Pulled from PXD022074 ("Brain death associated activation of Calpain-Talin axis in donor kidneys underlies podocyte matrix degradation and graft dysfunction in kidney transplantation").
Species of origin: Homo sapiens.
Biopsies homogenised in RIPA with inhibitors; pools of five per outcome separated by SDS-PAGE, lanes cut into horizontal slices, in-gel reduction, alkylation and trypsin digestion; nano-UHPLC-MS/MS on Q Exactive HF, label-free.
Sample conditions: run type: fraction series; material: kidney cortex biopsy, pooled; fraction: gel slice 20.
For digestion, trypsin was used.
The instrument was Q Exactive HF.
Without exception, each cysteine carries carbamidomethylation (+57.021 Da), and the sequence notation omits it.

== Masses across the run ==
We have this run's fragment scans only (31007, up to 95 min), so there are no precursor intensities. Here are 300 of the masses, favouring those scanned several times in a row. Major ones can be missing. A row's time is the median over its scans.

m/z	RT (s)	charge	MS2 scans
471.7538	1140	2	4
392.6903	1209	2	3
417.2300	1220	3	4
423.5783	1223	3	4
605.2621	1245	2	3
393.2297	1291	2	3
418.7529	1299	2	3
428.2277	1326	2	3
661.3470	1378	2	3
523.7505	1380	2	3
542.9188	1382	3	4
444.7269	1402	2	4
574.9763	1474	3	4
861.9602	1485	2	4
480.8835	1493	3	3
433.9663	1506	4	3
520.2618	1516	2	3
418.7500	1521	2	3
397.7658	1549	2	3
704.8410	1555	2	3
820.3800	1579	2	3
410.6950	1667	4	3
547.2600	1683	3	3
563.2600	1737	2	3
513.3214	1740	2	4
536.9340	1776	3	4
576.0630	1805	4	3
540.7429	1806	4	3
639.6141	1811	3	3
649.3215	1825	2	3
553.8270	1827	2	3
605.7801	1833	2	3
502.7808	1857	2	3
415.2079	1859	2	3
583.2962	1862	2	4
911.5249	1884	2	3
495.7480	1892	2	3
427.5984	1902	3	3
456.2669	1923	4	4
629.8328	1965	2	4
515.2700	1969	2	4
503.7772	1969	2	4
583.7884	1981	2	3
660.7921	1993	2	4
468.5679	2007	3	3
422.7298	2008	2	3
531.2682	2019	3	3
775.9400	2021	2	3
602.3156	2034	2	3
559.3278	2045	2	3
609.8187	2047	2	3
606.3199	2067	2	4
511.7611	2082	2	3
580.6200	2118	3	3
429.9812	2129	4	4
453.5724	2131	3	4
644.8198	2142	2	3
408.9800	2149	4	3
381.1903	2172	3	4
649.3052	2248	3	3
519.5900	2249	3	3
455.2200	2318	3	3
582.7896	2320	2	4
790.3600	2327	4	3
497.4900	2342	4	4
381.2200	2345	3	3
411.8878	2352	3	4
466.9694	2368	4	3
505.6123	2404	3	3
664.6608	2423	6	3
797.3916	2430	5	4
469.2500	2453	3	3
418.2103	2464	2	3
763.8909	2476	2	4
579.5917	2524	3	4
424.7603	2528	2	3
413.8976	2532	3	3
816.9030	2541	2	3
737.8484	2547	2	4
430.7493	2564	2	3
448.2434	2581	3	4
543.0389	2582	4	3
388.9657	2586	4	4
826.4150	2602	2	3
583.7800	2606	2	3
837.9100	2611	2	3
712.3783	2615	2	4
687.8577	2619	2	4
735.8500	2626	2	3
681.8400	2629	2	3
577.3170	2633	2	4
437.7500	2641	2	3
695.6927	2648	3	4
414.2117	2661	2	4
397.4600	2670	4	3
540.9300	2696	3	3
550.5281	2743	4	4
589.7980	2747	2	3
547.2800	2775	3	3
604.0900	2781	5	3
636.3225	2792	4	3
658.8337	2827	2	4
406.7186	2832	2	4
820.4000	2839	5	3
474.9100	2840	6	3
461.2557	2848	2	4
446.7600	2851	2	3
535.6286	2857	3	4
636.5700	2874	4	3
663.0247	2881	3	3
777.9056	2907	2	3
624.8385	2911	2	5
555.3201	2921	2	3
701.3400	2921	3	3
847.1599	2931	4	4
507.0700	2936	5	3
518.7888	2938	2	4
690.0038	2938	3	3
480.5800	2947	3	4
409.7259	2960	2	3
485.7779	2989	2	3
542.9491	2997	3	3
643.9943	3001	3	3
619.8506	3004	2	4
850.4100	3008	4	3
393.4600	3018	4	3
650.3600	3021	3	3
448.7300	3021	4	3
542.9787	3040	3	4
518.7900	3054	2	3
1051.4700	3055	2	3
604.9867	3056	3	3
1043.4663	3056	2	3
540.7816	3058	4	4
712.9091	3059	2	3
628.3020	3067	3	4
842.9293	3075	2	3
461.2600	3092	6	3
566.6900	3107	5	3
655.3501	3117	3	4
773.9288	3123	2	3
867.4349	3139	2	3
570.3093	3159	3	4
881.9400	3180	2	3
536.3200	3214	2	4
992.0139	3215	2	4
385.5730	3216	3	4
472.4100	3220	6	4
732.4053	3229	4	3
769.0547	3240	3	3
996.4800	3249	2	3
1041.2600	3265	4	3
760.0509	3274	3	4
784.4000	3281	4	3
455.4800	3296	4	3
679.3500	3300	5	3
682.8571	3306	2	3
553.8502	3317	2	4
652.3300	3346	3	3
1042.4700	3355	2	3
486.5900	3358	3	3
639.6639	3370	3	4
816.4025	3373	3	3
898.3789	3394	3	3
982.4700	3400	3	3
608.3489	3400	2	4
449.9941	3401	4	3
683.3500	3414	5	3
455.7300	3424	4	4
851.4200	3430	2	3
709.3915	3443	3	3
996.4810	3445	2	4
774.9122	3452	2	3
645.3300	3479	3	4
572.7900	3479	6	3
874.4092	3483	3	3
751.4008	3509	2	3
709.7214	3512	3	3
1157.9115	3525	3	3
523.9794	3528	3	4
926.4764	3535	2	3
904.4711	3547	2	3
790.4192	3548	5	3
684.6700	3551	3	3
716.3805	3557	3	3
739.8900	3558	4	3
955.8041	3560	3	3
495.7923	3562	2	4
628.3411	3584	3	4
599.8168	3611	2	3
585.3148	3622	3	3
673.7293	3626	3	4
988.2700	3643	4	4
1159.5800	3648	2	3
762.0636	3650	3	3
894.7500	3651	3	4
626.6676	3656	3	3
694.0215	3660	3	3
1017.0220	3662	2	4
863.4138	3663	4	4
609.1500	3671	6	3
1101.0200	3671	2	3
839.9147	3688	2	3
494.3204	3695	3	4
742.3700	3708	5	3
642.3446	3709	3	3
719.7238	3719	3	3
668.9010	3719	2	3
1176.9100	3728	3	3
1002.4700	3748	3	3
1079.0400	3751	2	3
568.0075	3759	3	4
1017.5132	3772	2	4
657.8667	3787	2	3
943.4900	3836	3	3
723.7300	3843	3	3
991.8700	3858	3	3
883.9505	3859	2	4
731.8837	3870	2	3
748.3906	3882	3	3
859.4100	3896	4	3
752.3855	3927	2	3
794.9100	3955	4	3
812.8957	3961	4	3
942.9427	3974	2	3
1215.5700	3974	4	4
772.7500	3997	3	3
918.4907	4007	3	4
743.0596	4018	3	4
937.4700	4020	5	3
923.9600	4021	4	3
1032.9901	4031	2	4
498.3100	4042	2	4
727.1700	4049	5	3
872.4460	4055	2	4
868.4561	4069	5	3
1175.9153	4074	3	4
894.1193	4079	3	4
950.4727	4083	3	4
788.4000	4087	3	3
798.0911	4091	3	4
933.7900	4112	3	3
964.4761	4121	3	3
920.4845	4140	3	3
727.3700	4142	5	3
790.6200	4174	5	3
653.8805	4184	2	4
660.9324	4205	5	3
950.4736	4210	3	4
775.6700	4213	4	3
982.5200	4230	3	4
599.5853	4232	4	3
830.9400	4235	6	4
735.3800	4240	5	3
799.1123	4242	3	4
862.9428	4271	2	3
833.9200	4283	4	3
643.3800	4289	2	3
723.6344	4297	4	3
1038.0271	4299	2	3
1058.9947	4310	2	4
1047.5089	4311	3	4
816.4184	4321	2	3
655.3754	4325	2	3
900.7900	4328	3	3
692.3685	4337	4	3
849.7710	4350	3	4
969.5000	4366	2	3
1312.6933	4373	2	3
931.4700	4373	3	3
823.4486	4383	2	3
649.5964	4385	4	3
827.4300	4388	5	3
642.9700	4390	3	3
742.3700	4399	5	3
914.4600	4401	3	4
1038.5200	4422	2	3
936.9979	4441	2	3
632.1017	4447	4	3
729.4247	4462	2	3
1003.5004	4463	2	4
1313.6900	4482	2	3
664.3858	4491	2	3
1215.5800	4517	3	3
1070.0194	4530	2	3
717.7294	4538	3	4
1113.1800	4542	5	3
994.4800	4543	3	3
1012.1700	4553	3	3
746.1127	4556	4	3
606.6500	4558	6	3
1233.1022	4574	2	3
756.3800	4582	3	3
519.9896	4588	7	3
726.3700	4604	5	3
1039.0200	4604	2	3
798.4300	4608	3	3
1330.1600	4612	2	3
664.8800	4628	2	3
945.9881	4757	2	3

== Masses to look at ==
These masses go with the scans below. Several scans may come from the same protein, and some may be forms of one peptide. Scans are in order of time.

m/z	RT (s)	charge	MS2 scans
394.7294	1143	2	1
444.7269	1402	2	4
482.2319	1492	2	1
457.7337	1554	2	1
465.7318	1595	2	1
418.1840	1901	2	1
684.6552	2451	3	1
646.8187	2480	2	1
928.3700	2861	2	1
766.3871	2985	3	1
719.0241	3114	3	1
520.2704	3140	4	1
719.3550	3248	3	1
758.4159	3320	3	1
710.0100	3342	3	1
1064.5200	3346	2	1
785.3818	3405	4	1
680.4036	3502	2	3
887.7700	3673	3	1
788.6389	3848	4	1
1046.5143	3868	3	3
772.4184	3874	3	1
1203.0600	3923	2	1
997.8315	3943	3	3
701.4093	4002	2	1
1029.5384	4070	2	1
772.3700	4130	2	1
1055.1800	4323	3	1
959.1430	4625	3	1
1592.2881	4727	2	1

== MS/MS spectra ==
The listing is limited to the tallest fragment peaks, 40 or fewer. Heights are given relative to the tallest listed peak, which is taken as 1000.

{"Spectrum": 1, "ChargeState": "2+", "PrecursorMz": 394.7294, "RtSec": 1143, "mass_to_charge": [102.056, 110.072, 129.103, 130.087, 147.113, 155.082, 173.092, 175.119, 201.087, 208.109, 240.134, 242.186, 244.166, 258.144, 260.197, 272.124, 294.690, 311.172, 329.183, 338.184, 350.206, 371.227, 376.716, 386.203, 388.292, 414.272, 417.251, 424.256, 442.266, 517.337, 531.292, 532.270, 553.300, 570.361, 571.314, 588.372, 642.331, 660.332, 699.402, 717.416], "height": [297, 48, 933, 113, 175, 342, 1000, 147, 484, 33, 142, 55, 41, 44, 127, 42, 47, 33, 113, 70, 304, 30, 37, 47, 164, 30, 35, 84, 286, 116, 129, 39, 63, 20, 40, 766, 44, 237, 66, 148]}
Possible sequences:
  AEAEKIK (0.99)
Protein: Large ribosomal subunit protein bL12m (MRPL12, P52815)
Marked peaks:
- 173.092: a2
- 129.103: y1-18
- 588.372: y5
- 201.087: b2
- 350.206: y6-18^2+
- 102.056: immonium E
- 442.266: internal AEKI
- 147.113: y1
- 388.292: y3
- 717.416: y6
- 240.134: internal EK-18
- 260.197: y2
- 517.337: y4
- 130.087: y1-17
- 329.183: internal AEK
- 699.402: y6-18
- 242.186: y2-18
- 294.690: y5^2+
- 258.144: internal EK
- 272.124: b3
- 311.172: internal AEK-18
- 371.227: internal EKI
- 570.361: y5-18

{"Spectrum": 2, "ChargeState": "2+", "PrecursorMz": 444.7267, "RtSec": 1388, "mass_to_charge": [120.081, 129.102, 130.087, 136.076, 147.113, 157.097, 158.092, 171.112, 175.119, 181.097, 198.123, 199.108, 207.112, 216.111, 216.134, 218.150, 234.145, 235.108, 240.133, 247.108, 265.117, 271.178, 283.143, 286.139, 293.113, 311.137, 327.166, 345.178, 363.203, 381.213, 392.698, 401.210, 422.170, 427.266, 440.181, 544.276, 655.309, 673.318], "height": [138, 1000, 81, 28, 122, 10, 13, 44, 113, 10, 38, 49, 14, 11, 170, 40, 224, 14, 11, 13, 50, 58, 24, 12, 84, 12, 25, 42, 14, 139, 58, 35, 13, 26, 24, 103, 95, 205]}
Possible sequences:
  SKEYFSK (0.99)
Protein: Peroxiredoxin-1 (PRDX1, Q06830) (or a close relative)
Marked peaks:
- 129.102: y1-18
- 234.145: y2
- 673.318: y5
- 216.134: b2
- 381.213: y3
- 120.081: immonium F
- 147.113: y1
- 544.276: y4
- 655.309: b5
- 293.113: internal EY
- 130.087: y1-17
- 392.698: y6-17^2+
- 265.117: internal EY-28
- 199.108: b2-17
- 345.178: b3
- 198.123: b2-18
- 401.210: y6^2+
- 136.076: immonium Y
- 327.166: b3-18
- 440.181: internal EYF
- 283.143: internal YF-28
- 235.108: internal FS
- 207.112: internal FS-28
- 363.203: y3-18
- 422.170: internal EYF-18
- 311.137: internal YF

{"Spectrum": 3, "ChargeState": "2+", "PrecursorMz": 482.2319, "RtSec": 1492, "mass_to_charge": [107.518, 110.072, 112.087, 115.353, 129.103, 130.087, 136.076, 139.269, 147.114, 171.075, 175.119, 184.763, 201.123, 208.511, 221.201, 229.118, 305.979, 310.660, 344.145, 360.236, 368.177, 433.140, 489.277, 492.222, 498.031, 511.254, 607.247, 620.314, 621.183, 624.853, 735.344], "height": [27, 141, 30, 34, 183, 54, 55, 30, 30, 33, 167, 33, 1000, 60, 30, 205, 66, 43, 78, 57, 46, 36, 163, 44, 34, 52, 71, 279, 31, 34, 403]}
Possible sequences:
  DLDMEGRK (0.99)
Protein: Phosphatidylcholine transfer protein (PCTP, Q9UKL6)
Marked peaks:
- 201.123: a2
- 735.344: y6
- 620.314: y5
- 229.118: b2
- 129.103: y1-18
- 489.277: y4
- 344.145: b3
- 360.236: y3
- 130.087: y1-17
- 368.177: y6^2+
- 310.660: y5^2+
- 433.140: internal DMEG
- 147.114: y1
- 112.087: immonium R-17

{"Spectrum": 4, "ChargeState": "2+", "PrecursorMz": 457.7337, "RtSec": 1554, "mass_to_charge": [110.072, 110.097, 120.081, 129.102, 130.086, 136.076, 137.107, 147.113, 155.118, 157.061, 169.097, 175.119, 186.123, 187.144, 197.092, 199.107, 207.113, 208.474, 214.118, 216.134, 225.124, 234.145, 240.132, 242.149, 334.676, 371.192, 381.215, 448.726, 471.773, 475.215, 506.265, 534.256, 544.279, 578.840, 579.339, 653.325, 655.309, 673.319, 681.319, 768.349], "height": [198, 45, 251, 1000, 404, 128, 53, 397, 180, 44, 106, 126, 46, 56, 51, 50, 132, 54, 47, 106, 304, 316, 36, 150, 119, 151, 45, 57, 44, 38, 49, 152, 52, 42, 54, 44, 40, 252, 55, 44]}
Relative to scan 2, the neutral mass is about 26.01 Da heavier. Recurring here: scan 2's y1, y2, y3, y4 and y5. Shifted by that mass: scan 2's b2 to 242.149, b3 to 371.192, b5 to 681.319.
Possible sequences:
  (+26)-SKEYFSK (0.85)
Protein: Peroxiredoxin-1 (PRDX1, Q06830) (or a close relative)
Marked peaks:
- 129.102: y1-18
- 130.086: y1-17
- 147.113: y1
- 234.145: y2
- 225.124: b2-17
- 673.319: y5
- 120.081: immonium F
- 534.256: b4
- 371.192: b3
- 242.149: b2
- 136.076: immonium Y
- 216.134: y2-18
- 448.726: prec-18^2+
- 681.319: b5
- 544.279: y4
- 506.265: a4
- 381.215: y3
- 768.349: b6
- 653.325: a5
- 655.309: y5-18

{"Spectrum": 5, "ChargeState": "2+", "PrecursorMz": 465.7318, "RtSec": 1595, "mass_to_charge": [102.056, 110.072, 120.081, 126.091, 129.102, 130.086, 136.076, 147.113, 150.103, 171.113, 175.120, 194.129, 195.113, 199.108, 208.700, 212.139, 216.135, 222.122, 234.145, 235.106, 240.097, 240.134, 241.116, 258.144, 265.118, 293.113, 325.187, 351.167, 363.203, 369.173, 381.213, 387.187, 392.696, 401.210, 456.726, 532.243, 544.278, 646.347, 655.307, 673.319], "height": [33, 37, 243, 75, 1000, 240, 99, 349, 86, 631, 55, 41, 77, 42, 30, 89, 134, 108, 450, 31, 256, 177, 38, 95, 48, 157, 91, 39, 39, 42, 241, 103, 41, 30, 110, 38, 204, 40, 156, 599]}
Relative to scan 2, this peptide measures about 42.01 Da heavier. Recurring here: that scan's y1, y2, y3, y4, y5 and y6^2+. Shifted by that mass: that scan's b2 to 258.144, b3 to 387.187.
Possible sequences:
  (ac)-SKEYFSK (0.90)
Protein: Peroxiredoxin-1 (PRDX1, Q06830) (or a close relative)
Marked peaks:
- 129.102: y1-18
- 673.319: y5
- 234.145: y2
- 147.113: y1
- 120.081: immonium F
- 381.213: y3
- 130.086: y1-17
- 544.278: y4
- 240.134: b2-18
- 293.113: internal EY
- 655.307: y5-18
- 216.135: y2-18
- 456.726: prec-18^2+
- 387.187: b3
- 136.076: immonium Y
- 258.144: b2
- 265.118: internal EY-28
- 369.173: b3-18
- 392.696: y6-17^2+
- 363.203: y3-18
- 532.243: b4-18
- 241.116: b2-17
- 102.056: a1
- 235.106: internal FS
- 401.210: y6^2+

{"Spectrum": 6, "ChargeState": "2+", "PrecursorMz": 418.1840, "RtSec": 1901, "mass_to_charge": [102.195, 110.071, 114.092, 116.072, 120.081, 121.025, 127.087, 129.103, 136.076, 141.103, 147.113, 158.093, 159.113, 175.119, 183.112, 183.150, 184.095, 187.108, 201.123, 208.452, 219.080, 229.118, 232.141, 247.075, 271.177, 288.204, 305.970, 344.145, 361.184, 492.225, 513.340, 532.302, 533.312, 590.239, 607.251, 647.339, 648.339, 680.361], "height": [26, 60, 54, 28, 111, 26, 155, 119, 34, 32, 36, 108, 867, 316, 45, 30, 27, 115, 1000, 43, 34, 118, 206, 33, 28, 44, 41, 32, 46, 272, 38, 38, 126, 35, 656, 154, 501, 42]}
Against scan 3, this peptide measures about 128.10 Da lighter. Shared peaks include scan 3's b2 and b3. Moved by the same mass: that scan's y3 to 232.141 (y2 here), y4 to 361.184 (y3 here), y5 to 492.225 (y4 here), y6 to 607.251 (y5 here).
Possible sequences:
  DLDMEGR (0.99)
Protein: Phosphatidylcholine transfer protein (PCTP, Q9UKL6)
Marked peaks:
- 201.123: a2
- 607.251: y5
- 175.119: y1
- 492.225: y4
- 232.141: y2
- 229.118: b2
- 158.093: y1-17
- 361.184: y3
- 219.080: internal DM-28
- 247.075: internal DM
- 344.145: b3

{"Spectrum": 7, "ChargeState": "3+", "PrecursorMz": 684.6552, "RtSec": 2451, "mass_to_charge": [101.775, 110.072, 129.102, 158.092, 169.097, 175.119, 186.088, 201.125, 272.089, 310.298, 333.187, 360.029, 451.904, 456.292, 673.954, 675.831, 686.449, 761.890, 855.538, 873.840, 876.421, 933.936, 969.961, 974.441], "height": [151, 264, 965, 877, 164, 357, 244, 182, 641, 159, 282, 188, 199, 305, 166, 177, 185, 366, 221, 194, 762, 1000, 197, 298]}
Possible sequences:
  NADNDWFRLESNKEGTR (0.90)
Protein: Ubiquitin-fold modifier-conjugating enzyme 1 (UFC1, Q9Y3C8)
Marked peaks:
- 933.936: y15^2+
- 158.092: a2
- 876.421: y14^2+
- 761.890: y12^2+
- 175.119: y1
- 333.187: y3
- 186.088: b2

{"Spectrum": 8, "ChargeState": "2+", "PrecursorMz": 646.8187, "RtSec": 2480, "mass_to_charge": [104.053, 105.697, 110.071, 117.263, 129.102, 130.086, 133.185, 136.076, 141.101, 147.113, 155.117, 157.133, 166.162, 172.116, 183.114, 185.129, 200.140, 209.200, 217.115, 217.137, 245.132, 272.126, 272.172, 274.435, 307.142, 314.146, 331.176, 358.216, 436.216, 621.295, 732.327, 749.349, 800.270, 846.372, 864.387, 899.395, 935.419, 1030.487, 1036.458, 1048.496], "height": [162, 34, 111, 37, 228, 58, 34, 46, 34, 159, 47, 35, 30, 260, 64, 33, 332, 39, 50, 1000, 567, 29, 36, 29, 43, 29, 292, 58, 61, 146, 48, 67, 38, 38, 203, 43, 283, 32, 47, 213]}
Possible sequences:
  MLLADQGQSW(ox)K (0.75)
Protein: Glutathione S-transferase P (GSTP1, P09211), if the peptide is right
Marked peaks:
- 217.137: a2
- 245.132: b2
- 331.176: y2-18
- 935.419: y8
- 129.102: y1-18
- 1048.496: y9
- 864.387: y7
- 104.053: immonium M
- 147.113: y1
- 621.295: y5
- 749.349: y6
- 436.216: y3
- 358.216: b3
- 130.086: y1-17
- 732.327: y6-17
- 846.372: y7-18
- 157.133: internal LA-28
- 185.129: internal LA
- 1030.487: y9-18
- 314.146: internal QGQ

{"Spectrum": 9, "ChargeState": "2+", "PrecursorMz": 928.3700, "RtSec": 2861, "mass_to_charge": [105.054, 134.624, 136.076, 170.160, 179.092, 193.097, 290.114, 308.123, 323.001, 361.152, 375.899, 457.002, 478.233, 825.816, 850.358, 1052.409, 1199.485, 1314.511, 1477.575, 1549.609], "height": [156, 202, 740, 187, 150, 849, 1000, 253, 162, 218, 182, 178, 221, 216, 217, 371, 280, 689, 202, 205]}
Possible sequences:
  GYSAYDFSDQEDEMAK (0.90)
Protein: Cathepsin O (CTSO, P43234)
Marked peaks:
- 290.114: b3-18
- 193.097: a2
- 136.076: immonium Y
- 1314.511: y11
- 1052.409: y9
- 1199.485: y10
- 308.123: b3
- 478.233: y4
- 361.152: b4-18
- 850.358: y7
- 1477.575: y12

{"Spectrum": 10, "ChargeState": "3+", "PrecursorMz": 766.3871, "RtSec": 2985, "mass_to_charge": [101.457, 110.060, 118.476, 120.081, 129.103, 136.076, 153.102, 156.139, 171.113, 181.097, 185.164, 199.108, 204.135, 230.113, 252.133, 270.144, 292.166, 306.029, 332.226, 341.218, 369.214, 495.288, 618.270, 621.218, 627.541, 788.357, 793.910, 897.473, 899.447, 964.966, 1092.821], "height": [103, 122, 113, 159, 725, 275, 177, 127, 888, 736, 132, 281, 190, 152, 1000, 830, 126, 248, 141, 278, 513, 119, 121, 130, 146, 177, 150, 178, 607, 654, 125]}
Possible sequences:
  (+26)-ATAVMPDGQFKDISLSDYKGK (0.40)
Protein: Peroxiredoxin-1 (PRDX1, Q06830), if the peptide is right
Marked peaks:
- 252.133: b3-18
- 171.113: a2
- 270.144: b3
- 181.097: b2-18
- 129.103: y1-18
- 964.966: y17^2+
- 899.447: y16^2+
- 369.214: b4
- 199.108: b2
- 341.218: a4
- 136.076: immonium Y
- 204.135: y2
- 897.473: y8
- 120.081: immonium F
- 332.226: y3
- 292.166: internal YK
- 495.288: y4

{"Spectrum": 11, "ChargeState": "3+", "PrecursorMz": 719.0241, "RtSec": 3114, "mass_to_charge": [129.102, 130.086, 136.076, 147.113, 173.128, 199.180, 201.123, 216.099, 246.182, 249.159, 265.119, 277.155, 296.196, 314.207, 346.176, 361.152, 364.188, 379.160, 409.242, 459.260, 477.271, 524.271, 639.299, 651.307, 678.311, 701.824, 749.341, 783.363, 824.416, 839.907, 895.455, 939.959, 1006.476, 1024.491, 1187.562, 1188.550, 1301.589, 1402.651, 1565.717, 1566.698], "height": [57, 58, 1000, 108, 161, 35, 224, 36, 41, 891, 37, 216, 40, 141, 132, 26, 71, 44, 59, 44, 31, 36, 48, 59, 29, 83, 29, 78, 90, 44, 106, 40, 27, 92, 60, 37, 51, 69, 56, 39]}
Possible sequences:
  YISLIYTNYEAGKDDYVK (0.99)
Protein: Glutathione S-transferase P (GSTP1, P09211)
Marked peaks:
- 136.076: immonium Y
- 249.159: a2
- 201.123: internal IS
- 277.155: b2
- 173.128: internal IS-28
- 314.207: internal ISL
- 346.176: b3-18
- 147.113: y1
- 895.455: y8
- 1024.491: y9
- 824.416: y7
- 701.824: y12^2+
- 783.363: y13^2+
- 364.188: b3
- 1402.651: y12
- 1187.562: y10
- 409.242: y3
- 651.307: y11^2+
- 130.086: y1-17
- 129.102: y1-18
- 1565.717: y13
- 1301.589: y11
- 639.299: y5
- 379.160: internal YTN
- 839.907: y14^2+
- 459.260: b4-18
- 246.182: y2
- 296.196: internal ISL-18
- 939.959: y16^2+
- 265.119: internal YT
- 216.099: internal TN
- 524.271: y4
- 477.271: b4
- 1006.476: y9-18
- 361.152: internal YTN-18

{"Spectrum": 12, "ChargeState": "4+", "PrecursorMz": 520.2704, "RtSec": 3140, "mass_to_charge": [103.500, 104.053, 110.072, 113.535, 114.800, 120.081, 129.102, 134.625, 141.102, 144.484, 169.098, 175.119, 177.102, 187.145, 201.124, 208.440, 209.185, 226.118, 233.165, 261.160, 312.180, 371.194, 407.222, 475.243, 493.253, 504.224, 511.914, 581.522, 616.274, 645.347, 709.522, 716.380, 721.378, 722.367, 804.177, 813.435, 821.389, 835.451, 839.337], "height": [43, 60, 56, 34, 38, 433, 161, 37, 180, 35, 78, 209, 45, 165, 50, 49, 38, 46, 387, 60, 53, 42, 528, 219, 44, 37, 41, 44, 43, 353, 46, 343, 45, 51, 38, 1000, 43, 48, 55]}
Possible sequences:
  IFMEKGDMVTLPAGIYHR (0.90)
Protein: Acireductone dioxygenase (ADI1, Q9BV57)
Marked peaks:
- 813.435: y7
- 407.222: y7^2+
- 120.081: immonium F
- 233.165: a2
- 645.347: y5
- 716.380: y6
- 475.243: y3
- 175.119: y1
- 141.102: internal PA-28
- 169.098: internal PA
- 104.053: immonium M
- 261.160: b2
- 110.072: immonium H
- 312.180: y2
- 201.124: internal VT
- 226.118: internal PAG
- 821.389: b7

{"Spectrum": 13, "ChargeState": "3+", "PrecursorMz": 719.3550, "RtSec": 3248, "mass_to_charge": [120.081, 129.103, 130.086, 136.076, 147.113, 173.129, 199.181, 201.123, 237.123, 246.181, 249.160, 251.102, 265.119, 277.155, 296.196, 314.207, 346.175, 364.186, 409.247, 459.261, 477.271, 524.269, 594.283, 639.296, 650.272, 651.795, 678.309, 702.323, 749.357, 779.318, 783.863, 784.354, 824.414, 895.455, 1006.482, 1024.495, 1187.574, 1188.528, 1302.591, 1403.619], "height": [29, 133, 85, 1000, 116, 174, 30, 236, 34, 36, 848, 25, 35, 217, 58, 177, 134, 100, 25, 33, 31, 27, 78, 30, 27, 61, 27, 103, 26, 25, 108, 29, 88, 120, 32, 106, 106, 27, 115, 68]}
Against scan 11, this peptide measures about 0.99 Da heavier. Shared peaks include scan 11's y2, y3, y4, y5, y7, y8, y9 and y10. Moved by the same mass, divided by the ion's charge: that scan's y11 to 1302.591, y11^2+ to 651.795, y12 to 1403.619, y12^2+ to 702.323, y13^2+ to 783.863.
Possible sequences:
  YISLIYTN(deam)YEAGKDDYVK (0.99)
Protein: Glutathione S-transferase P (GSTP1, P09211)
Marked peaks:
- 136.076: immonium Y
- 249.160: a2
- 201.123: internal IS
- 277.155: b2
- 314.207: internal ISL
- 173.129: internal IS-28
- 346.175: b3-18
- 129.103: y1-18
- 895.455: y8
- 147.113: y1
- 1302.591: y11
- 783.863: y13^2+
- 1024.495: y9
- 1187.574: y10
- 702.323: y12^2+
- 364.186: b3
- 824.414: y7
- 130.086: y1-17
- 594.283: y10^2+
- 1403.619: y12
- 651.795: y11^2+
- 296.196: internal ISL-18
- 246.181: y2
- 265.119: internal YT
- 237.123: internal YT-28
- 459.261: b4-18
- 1006.482: y9-18
- 477.271: b4
- 639.296: y5
- 524.269: y4
- 409.247: y3

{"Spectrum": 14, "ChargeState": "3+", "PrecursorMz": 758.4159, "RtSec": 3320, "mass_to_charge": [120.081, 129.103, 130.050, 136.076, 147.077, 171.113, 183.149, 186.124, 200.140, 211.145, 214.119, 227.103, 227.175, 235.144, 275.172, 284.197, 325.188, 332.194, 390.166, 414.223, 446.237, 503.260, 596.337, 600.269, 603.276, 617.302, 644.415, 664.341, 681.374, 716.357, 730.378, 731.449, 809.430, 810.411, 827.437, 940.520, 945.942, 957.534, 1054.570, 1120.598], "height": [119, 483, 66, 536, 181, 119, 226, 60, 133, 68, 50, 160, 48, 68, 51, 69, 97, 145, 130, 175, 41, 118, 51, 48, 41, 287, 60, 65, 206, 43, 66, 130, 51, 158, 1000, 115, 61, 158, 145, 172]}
Possible sequences:
  LKAFLASPEYVNLPINGNGKQ (0.99)
Protein: Glutathione S-transferase P (GSTP1, P09211)
Marked peaks:
- 827.437: y8
- 136.076: immonium Y
- 617.302: y6
- 183.149: internal LP-28
- 147.077: y1
- 414.223: y8^2+
- 1120.598: b10
- 227.103: internal PE
- 957.534: b9
- 810.411: y8-17
- 1054.570: y10
- 332.194: y3
- 200.140: internal KA
- 731.449: b7
- 390.166: internal PEY
- 120.081: immonium F
- 503.260: y5
- 940.520: y9
- 325.188: internal NLP
- 211.145: internal LP
- 730.378: y7
- 130.050: y1-17
- 644.415: b6
- 186.124: internal GK
- 275.172: y2
- 214.119: internal VN
- 600.269: y6-17
- 603.276: internal PEYVN
- 446.237: y4

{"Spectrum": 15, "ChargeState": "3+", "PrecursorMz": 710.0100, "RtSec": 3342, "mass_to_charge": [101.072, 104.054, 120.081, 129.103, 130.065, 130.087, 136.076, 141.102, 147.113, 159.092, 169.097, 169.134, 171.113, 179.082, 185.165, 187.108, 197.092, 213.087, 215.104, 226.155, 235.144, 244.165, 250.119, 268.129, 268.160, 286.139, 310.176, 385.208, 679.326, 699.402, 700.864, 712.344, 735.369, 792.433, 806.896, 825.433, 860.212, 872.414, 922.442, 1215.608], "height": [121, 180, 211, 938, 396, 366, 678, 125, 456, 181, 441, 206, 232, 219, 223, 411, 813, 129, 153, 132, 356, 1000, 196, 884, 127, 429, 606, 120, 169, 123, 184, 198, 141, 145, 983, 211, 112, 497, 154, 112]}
Possible sequences:
  (ac)-ATAVMPDGQFKDISLSDYK (0.90)
Protein: Peroxiredoxin-1 (PRDX1, Q06830)
Marked peaks:
- 806.896: y14^2+
- 129.103: y1-18
- 268.129: b3-18
- 197.092: b2-18
- 136.076: immonium Y
- 310.176: y2
- 872.414: y15^2+
- 147.113: y1
- 286.139: b3
- 187.108: a2
- 130.087: y1-17
- 171.113: internal AV
- 825.433: y7
- 120.081: immonium F
- 712.344: y6
- 700.864: y12^2+
- 104.054: immonium M
- 922.442: y8-18
- 215.104: b2
- 213.087: internal PD
- 101.072: immonium Q
- 385.208: b4
- 1215.608: y10

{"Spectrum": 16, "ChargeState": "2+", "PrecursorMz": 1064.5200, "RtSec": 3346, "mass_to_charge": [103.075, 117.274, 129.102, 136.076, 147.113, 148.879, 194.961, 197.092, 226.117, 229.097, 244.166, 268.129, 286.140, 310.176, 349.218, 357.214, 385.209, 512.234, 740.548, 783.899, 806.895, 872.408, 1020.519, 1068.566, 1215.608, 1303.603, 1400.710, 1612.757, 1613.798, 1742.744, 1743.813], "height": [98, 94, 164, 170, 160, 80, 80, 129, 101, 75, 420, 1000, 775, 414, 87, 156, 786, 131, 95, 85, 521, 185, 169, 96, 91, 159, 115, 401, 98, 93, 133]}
The same neutral mass as scan 15, in a different charge state and at about the same time. Recurring here: that scan's b3, b4, y1, y2, y10, y14^2+ and y15^2+.
Possible sequences:
  (ac)-ATAVMPDGQFKDISLSDYK (0.90)
Protein: Peroxiredoxin-1 (PRDX1, Q06830)
Marked peaks:
- 268.129: b3-18
- 385.209: b4
- 286.140: b3
- 806.895: y14^2+
- 310.176: y2
- 1612.757: y14
- 872.408: y15^2+
- 136.076: immonium Y
- 129.102: y1-18
- 147.113: y1
- 1303.603: b12
- 357.214: a4
- 1743.813: y15
- 512.234: y4
- 197.092: b2-18
- 1400.710: y12
- 1068.566: y9
- 1215.608: y10

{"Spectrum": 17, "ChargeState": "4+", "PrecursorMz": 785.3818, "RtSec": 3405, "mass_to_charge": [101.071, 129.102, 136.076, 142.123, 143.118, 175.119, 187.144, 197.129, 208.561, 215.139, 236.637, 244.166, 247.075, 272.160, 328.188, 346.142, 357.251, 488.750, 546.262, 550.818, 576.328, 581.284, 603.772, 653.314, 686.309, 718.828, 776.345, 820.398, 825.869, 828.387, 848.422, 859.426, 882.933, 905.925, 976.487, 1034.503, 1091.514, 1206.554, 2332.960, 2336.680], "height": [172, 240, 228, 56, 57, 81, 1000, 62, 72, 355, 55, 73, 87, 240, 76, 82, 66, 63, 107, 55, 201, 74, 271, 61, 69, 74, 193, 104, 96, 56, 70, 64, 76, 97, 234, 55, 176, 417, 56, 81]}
Possible sequences:
  TLGLYGKDQQEAALVDMVN(deam)DGVEDLRCK (0.90)
Protein: Glutathione S-transferase P (GSTP1, P09211)
Marked peaks:
- 187.144: a2
- 1206.554: y10
- 215.139: b2
- 603.772: y10^2+
- 272.160: b3
- 129.102: y1-18
- 976.487: y8
- 136.076: immonium Y
- 576.328: y4
- 776.345: y13^2+
- 1091.514: y9
- 101.071: immonium Q
- 546.262: y9^2+
- 820.398: y6
- 825.869: y14^2+
- 247.075: internal DM
- 346.142: internal VDM
- 328.188: internal LVD
- 718.828: y12^2+
- 244.166: a3
- 197.129: b2-18
- 653.314: y11^2+

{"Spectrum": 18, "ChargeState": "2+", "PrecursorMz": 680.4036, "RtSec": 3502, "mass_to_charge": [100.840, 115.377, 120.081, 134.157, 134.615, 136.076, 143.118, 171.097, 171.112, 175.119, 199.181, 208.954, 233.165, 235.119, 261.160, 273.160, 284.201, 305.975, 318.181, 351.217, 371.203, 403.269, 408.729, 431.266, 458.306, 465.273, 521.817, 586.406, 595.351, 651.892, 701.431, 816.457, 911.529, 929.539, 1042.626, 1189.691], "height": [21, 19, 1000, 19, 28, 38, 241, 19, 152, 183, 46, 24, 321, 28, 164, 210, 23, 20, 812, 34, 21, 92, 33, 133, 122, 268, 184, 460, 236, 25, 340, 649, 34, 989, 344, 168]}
Possible sequences:
  GLFIIDDKGILR (0.99)
Protein: Peroxiredoxin-1 (PRDX1, Q06830) (or a close relative)
Marked peaks:
- 120.081: immonium F
- 929.539: y8
- 318.181: b3
- 816.457: y7
- 586.406: y5
- 1042.626: y9
- 701.431: y6
- 233.165: internal LF-28
- 465.273: y8^2+
- 143.118: a2
- 595.351: y10^2+
- 521.817: y9^2+
- 175.119: y1
- 1189.691: y10
- 261.160: internal LF
- 171.112: b2
- 431.266: b4
- 458.306: y4
- 403.269: a4
- 911.529: y8-18
- 351.217: y6^2+
- 408.729: y7^2+
- 651.892: y11^2+

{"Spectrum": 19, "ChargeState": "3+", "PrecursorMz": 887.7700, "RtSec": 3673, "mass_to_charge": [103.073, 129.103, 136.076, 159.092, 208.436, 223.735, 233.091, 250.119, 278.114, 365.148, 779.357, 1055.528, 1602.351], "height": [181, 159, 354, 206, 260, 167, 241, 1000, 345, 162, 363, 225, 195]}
Possible sequences:
  NYSWMDIITICKDKLPNYEEK via the M+1 peak (0.60)
Protein: Acireductone dioxygenase (ADI1, Q9BV57), if the peptide is right
Marked peaks:
- 250.119: a2
- 779.357: y6
- 136.076: immonium Y
- 278.114: b2
- 1055.528: y17^2+
- 159.092: immonium W
- 365.148: b3
- 129.103: y1-18

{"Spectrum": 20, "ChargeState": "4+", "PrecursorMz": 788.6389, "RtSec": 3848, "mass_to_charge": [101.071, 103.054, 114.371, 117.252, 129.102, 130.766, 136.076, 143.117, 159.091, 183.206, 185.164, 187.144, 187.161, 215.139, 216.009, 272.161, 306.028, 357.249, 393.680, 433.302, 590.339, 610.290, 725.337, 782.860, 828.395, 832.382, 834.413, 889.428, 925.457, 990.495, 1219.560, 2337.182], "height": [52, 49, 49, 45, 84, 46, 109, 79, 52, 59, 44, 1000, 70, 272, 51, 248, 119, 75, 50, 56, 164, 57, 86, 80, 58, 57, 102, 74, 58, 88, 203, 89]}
Possible sequences:
  TLGLYGKDQQEAALVDMVNDGVEDLR(me)CK (0.35)
Protein: Glutathione S-transferase P (GSTP1, P09211), if the peptide is right
Marked peaks:
- 187.144: a2
- 215.139: b2
- 272.161: b3
- 1219.560: y10
- 590.339: y4
- 136.076: immonium Y
- 834.413: y6
- 990.495: y8
- 725.337: y12^2+
- 129.102: y1-18
- 782.860: y13^2+
- 832.382: y14^2+
- 610.290: y10^2+
- 101.071: immonium Q

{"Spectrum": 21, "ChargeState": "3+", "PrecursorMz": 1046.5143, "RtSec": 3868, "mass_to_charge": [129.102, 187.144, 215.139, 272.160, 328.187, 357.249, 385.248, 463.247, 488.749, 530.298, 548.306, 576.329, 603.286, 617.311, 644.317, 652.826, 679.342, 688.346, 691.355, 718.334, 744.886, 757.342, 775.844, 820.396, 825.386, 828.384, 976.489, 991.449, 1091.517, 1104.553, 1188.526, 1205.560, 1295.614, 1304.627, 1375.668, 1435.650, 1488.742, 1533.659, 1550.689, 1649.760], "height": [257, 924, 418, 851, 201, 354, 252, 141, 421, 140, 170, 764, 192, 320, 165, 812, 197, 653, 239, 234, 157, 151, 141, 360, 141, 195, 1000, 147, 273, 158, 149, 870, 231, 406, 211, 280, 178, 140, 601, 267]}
Against scan 17, the neutral mass is about 0.98 Da lighter. Shared peaks include scan 17's b2, b3, y4, y6, y8 and y9. Moved by the same mass, divided by the ion's charge: that scan's y10 to 1205.560, y10^2+ to 603.286, y12^2+ to 718.334, y13^2+ to 775.844, y14^2+ to 825.386.
Possible sequences:
  TLGLYGKDQQEAALVDMVNDGVEDLRCK (0.99)
Protein: Glutathione S-transferase P (GSTP1, P09211)
Marked peaks:
- 976.489: y8
- 187.144: a2
- 1205.560: y10
- 272.160: b3
- 652.826: b12^2+
- 576.329: y4
- 688.346: b13^2+
- 1550.689: y13
- 488.749: b9^2+
- 215.139: b2
- 1304.627: b12
- 820.396: y6
- 357.249: a4
- 617.311: b11^2+
- 1435.650: y12
- 1091.517: y9
- 1649.760: y14
- 129.102: y1-18
- 385.248: b4
- 691.355: y5
- 718.334: y12^2+
- 1295.614: y23^2+
- 1375.668: b13
- 328.187: internal LVD
- 679.342: b13-18^2+
- 603.286: y10^2+
- 1488.742: b14
- 548.306: b5
- 644.317: b12-17^2+
- 1104.553: b10
- 744.886: b14^2+
- 1188.526: y10-17
- 463.247: y3
- 825.386: y14^2+
- 775.844: y13^2+
- 530.298: b5-18
- 1533.659: y13-17

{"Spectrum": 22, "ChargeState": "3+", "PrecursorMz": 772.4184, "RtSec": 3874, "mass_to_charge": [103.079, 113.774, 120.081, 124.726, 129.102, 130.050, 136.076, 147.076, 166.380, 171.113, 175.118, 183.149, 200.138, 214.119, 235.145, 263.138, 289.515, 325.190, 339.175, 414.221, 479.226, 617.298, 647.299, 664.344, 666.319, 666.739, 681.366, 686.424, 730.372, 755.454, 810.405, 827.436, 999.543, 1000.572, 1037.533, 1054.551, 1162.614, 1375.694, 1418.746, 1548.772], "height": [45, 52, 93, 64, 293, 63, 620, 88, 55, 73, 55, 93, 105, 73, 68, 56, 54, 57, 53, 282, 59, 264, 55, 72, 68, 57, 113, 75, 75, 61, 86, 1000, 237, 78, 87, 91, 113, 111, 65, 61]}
Possible sequences:
  (ac)-LKAFLASPEYVNLPINGNGKQ (0.35)
Protein: Glutathione S-transferase P (GSTP1, P09211), if the peptide is right
Marked peaks:
- 827.436: y8
- 136.076: immonium Y
- 414.221: y8^2+
- 617.298: y6
- 999.543: b9
- 1162.614: b10
- 200.138: internal KA
- 120.081: immonium F
- 1054.551: y10
- 147.076: y1
- 1037.533: y10-17
- 810.405: y8-17
- 686.424: b6
- 730.372: y7
- 214.119: internal VN
- 235.145: internal YV-28
- 130.050: y1-17
- 755.454: b7-18
- 263.138: internal YV

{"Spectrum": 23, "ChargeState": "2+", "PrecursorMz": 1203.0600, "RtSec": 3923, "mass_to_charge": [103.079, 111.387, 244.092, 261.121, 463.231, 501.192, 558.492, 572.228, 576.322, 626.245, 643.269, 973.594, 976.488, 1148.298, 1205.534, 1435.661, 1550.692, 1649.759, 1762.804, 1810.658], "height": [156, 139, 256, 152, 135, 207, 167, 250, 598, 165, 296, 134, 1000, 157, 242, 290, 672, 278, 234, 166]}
Compared with scan 21, this peptide measures about 732.42 Da lighter. Shared peaks include that scan's y4, y8, y12, y13 and y14.
Possible sequences:
  DQQEAALVDMVNDGVEDLRCK (0.99)
Protein: Glutathione S-transferase P (GSTP1, P09211)
Marked peaks:
- 976.488: y8
- 1550.692: y13
- 576.322: y4
- 643.269: b6
- 1435.661: y12
- 1649.759: y14
- 244.092: b2
- 572.228: b5
- 501.192: b4
- 626.245: b6-17

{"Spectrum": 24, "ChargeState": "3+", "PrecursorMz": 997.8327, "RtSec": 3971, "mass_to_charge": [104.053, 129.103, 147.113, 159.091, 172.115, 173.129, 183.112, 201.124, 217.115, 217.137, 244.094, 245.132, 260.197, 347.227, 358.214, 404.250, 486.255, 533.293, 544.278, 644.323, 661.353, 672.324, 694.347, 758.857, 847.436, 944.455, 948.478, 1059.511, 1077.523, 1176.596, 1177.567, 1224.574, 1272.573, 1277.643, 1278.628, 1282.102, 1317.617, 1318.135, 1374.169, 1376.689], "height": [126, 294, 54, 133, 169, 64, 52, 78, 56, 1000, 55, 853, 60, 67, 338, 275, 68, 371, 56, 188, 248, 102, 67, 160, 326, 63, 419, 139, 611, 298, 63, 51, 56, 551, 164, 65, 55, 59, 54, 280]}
Possible sequences:
  MLLADQGQSWKEEVVTVETWQEGSLK (0.99)
Protein: Glutathione S-transferase P (GSTP1, P09211)
Marked peaks:
- 217.137: a2
- 245.132: b2
- 1077.523: y9
- 1277.643: y11
- 948.478: y8
- 533.293: y5
- 358.214: b3
- 847.436: y7
- 1176.596: y10
- 129.103: y1-18
- 1376.689: y12
- 404.250: y4
- 661.353: y6
- 644.323: y6-17
- 758.857: b13^2+
- 1059.511: y9-18
- 159.091: immonium W
- 104.053: immonium M
- 201.124: internal VT
- 486.255: internal KEEV
- 347.227: y3
- 694.347: b12^2+
- 1282.102: y22^2+
- 173.129: internal VT-28
- 944.455: b9
- 260.197: y2
- 544.278: b5
- 244.094: internal DQ
- 1317.617: y23^2+
- 1374.169: y24^2+
- 147.113: y1
- 183.112: internal VT-18

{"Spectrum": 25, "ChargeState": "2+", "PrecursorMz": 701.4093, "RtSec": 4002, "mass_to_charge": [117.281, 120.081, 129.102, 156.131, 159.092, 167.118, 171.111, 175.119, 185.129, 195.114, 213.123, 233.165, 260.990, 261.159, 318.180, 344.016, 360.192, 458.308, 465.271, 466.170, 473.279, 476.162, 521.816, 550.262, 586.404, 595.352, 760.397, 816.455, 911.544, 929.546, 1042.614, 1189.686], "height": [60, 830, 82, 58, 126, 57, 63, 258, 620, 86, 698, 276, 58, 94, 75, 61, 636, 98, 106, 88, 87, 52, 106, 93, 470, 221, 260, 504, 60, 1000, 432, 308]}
Relative to scan 18, the neutral mass is about 42.01 Da heavier. The peaks in common include that scan's y5, y7, y8, y8^2+, y9, y9^2+, y10 and y10^2+. Moved by the same mass: scan 18's b2 to 213.123, b3 to 360.192, b4 to 473.279.
Possible sequences:
  (ac)-GLFIIDDKGILR (0.80)
Protein: Peroxiredoxin-1 (PRDX1, Q06830) (or a close relative), if the peptide is right
Marked peaks:
- 929.546: y8
- 120.081: immonium F
- 213.123: b2
- 360.192: b3
- 185.129: a2
- 816.455: y7
- 586.404: y5
- 1042.614: y9
- 1189.686: y10
- 233.165: internal LF-28
- 175.119: y1
- 595.352: y10^2+
- 521.816: y9^2+
- 465.271: y8^2+
- 458.308: y4
- 261.159: internal LF
- 473.279: b4
- 195.114: b2-18
- 171.111: internal GI
- 911.544: y8-18

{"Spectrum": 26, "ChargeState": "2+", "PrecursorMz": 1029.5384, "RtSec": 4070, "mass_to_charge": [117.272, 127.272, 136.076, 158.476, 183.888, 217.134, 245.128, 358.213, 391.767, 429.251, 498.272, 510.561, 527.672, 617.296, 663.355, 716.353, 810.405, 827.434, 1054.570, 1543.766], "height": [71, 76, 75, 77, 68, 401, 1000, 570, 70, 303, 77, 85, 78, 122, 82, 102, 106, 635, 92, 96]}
Possible sequences:
  (+26)-AFLASPEYVNLPINGNGKQ (0.40)
Protein: Glutathione S-transferase P (GSTP1, P09211), if the peptide is right
Marked peaks:
- 245.128: b2
- 827.434: y8
- 358.213: b3
- 217.134: a2
- 429.251: b4
- 617.296: y6
- 810.405: y8-17
- 1054.570: y10
- 498.272: b5-18
- 136.076: immonium Y

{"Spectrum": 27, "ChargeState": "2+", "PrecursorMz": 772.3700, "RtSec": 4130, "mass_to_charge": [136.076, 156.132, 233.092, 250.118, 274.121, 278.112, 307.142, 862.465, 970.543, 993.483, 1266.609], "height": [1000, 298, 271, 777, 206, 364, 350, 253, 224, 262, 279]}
Possible sequences:
  NYSWMDIITICK (0.90)
Protein: Acireductone dioxygenase (ADI1, Q9BV57)
Marked peaks:
- 136.076: immonium Y
- 250.118: a2
- 278.112: b2
- 307.142: y2
- 1266.609: y10
- 862.465: y7
- 274.121: internal SW

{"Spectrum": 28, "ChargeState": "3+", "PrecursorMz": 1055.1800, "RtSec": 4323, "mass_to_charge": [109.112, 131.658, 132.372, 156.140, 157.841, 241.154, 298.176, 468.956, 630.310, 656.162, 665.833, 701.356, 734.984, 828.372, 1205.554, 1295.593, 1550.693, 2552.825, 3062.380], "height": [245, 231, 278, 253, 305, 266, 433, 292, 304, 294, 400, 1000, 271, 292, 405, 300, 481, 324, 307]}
Possible sequences:
  (+26)-TLGLYGKDQQEAALVDMVNDGVEDLRCK (0.35)
Protein: Glutathione S-transferase P (GSTP1, P09211), if the peptide is right
Marked peaks:
- 701.356: b13^2+
- 1550.693: y13
- 298.176: b3
- 1205.554: y10
- 665.833: b12^2+
- 630.310: b11^2+
- 241.154: b2

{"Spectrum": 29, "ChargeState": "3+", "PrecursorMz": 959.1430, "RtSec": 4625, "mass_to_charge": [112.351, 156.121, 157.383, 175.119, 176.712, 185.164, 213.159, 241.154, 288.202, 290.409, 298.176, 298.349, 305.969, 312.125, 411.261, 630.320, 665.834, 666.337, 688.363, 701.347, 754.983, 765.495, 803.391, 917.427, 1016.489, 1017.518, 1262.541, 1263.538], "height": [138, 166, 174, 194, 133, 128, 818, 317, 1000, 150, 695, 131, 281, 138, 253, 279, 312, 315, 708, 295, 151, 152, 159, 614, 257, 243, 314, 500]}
Possible sequences:
  (+26)-TLGLYGKDQQEAALVDMVNDGVEDLR (0.40)
Protein: Glutathione S-transferase P (GSTP1, P09211), if the peptide is right
Marked peaks:
- 288.202: y2
- 213.159: a2
- 688.363: y6
- 298.176: b3
- 917.427: y8
- 241.154: b2
- 666.337: b12^2+ isotope
- 665.834: b12^2+
- 701.347: b13^2+
- 630.320: b11^2+
- 1016.489: y9
- 411.261: b4
- 175.119: y1
- 803.391: y7

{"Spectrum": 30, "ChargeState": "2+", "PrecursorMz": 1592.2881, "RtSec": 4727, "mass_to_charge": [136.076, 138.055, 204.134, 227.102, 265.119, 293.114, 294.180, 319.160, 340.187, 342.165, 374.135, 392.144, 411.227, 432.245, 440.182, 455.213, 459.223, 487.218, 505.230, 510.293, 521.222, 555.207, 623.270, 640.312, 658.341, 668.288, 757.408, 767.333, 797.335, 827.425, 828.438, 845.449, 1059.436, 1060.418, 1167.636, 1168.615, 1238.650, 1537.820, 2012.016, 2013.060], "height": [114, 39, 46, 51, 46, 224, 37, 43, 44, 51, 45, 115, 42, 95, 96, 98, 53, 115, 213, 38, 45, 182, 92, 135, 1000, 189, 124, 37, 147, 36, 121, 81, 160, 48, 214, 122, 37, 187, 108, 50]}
Possible sequences:
  YEFDIEFDIPITYPTTAPEIAVPELDGK (0.99)
Protein: Ubiquitin-fold modifier-conjugating enzyme 1 (UFC1, Q9Y3C8)
Marked peaks:
- 658.341: y6
- 293.114: b2
- 1167.636: y11
- 505.230: internal EFDI
- 668.288: b5
- 1537.820: y15
- 555.207: b4
- 1059.436: b8
- 797.335: b6
- 757.408: y7
- 828.438: y8
- 392.144: internal EFD
- 136.076: immonium Y
- 455.213: internal PELD
- 440.182: b3
- 432.245: y4
- 227.102: internal PE
- 204.134: y2
- 265.119: a2
- 374.135: internal EFD-18
- 340.187: internal PEI
- 319.160: y3
- 510.293: internal PEIAV
- 1238.650: y12

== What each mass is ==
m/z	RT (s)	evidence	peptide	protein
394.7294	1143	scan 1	AEAEKIK	MRPL12
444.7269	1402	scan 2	SKEYFSK	PRDX1 (or a close relative)
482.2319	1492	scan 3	DLDMEGRK	PCTP
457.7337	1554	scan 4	(+26)-SKEYFSK	PRDX1 (or a close relative)
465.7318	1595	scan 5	(ac)-SKEYFSK	PRDX1 (or a close relative)
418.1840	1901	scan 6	DLDMEGR	PCTP
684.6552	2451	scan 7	NADNDWFRLESNKEGTR	UFC1
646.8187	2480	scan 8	MLLADQGQSW(ox)K (uncertain)	GSTP1, if the peptide is right
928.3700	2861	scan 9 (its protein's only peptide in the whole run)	GYSAYDFSDQEDEMAK	CTSO (rests on one peptide)
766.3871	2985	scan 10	(+26)-ATAVMPDGQFKDISLSDYKGK (only a guess)	PRDX1, if the peptide is right
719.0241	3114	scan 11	YISLIYTNYEAGKDDYVK	GSTP1
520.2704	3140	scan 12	IFMEKGDMVTLPAGIYHR	ADI1
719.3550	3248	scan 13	YISLIYTN(deam)YEAGKDDYVK	GSTP1
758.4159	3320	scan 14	LKAFLASPEYVNLPINGNGKQ	GSTP1
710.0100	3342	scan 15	(ac)-ATAVMPDGQFKDISLSDYK	PRDX1
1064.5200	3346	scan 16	(ac)-ATAVMPDGQFKDISLSDYK	PRDX1
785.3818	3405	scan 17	TLGLYGKDQQEAALVDMVN(deam)DGVEDLRCK	GSTP1
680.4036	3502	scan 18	GLFIIDDKGILR	PRDX1 (or a close relative)
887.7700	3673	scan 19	NYSWMDIITICKDKLPNYEEK via the M+1 peak (uncertain)	ADI1, if the peptide is right
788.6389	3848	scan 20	TLGLYGKDQQEAALVDMVNDGVEDLR(me)CK (only a guess)	GSTP1, if the peptide is right
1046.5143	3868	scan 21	TLGLYGKDQQEAALVDMVNDGVEDLRCK	GSTP1
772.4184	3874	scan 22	(ac)-LKAFLASPEYVNLPINGNGKQ (only a guess)	GSTP1, if the peptide is right
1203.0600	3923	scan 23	DQQEAALVDMVNDGVEDLRCK	GSTP1
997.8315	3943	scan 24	MLLADQGQSWKEEVVTVETWQEGSLK	GSTP1
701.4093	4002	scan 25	(ac)-GLFIIDDKGILR (uncertain)	PRDX1 (or a close relative), if the peptide is right
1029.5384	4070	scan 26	(+26)-AFLASPEYVNLPINGNGKQ (only a guess)	GSTP1, if the peptide is right
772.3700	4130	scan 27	NYSWMDIITICK	ADI1
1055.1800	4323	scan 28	(+26)-TLGLYGKDQQEAALVDMVNDGVEDLRCK (only a guess)	GSTP1, if the peptide is right
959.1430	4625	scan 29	(+26)-TLGLYGKDQQEAALVDMVNDGVEDLR (only a guess)	GSTP1, if the peptide is right
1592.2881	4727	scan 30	YEFDIEFDIPITYPTTAPEIAVPELDGK	UFC1

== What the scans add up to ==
- Scans 2, 4, 5, 15, 16 and 18: 3 peptides of Peroxiredoxin-1 (PRDX1, Q06830). These scans cover residues 17-35, 129-140 and 191-197 of its 199 residues. 2 of the peptides could also come from a close relative. Scans 10 and 25 may belong here too.
- Scans 3 and 6: 2 peptides of Phosphatidylcholine transfer protein (PCTP, Q9UKL6). These scans cover residues 122-129 of its 214 residues.
- Scans 7 and 30: 2 peptides of Ubiquitin-fold modifier-conjugating enzyme 1 (UFC1, Q9Y3C8). These scans cover residues 48-64 and 78-105 of its 167 residues.
- Scans 11, 13, 14, 17, 21, 23 and 24: 5 peptides of Glutathione S-transferase P (GSTP1, P09211). These scans cover residues 20-45, 76-121 and 190-210 of its 210 residues. Scans 8, 20, 22, 26, 28 and 29 may belong here too.
- Scans 12 and 27: 2 peptides of Acireductone dioxygenase (ADI1, Q9BV57). These scans cover residues 60-71 and 117-134 of its 179 residues. Scan 19 may belong here too.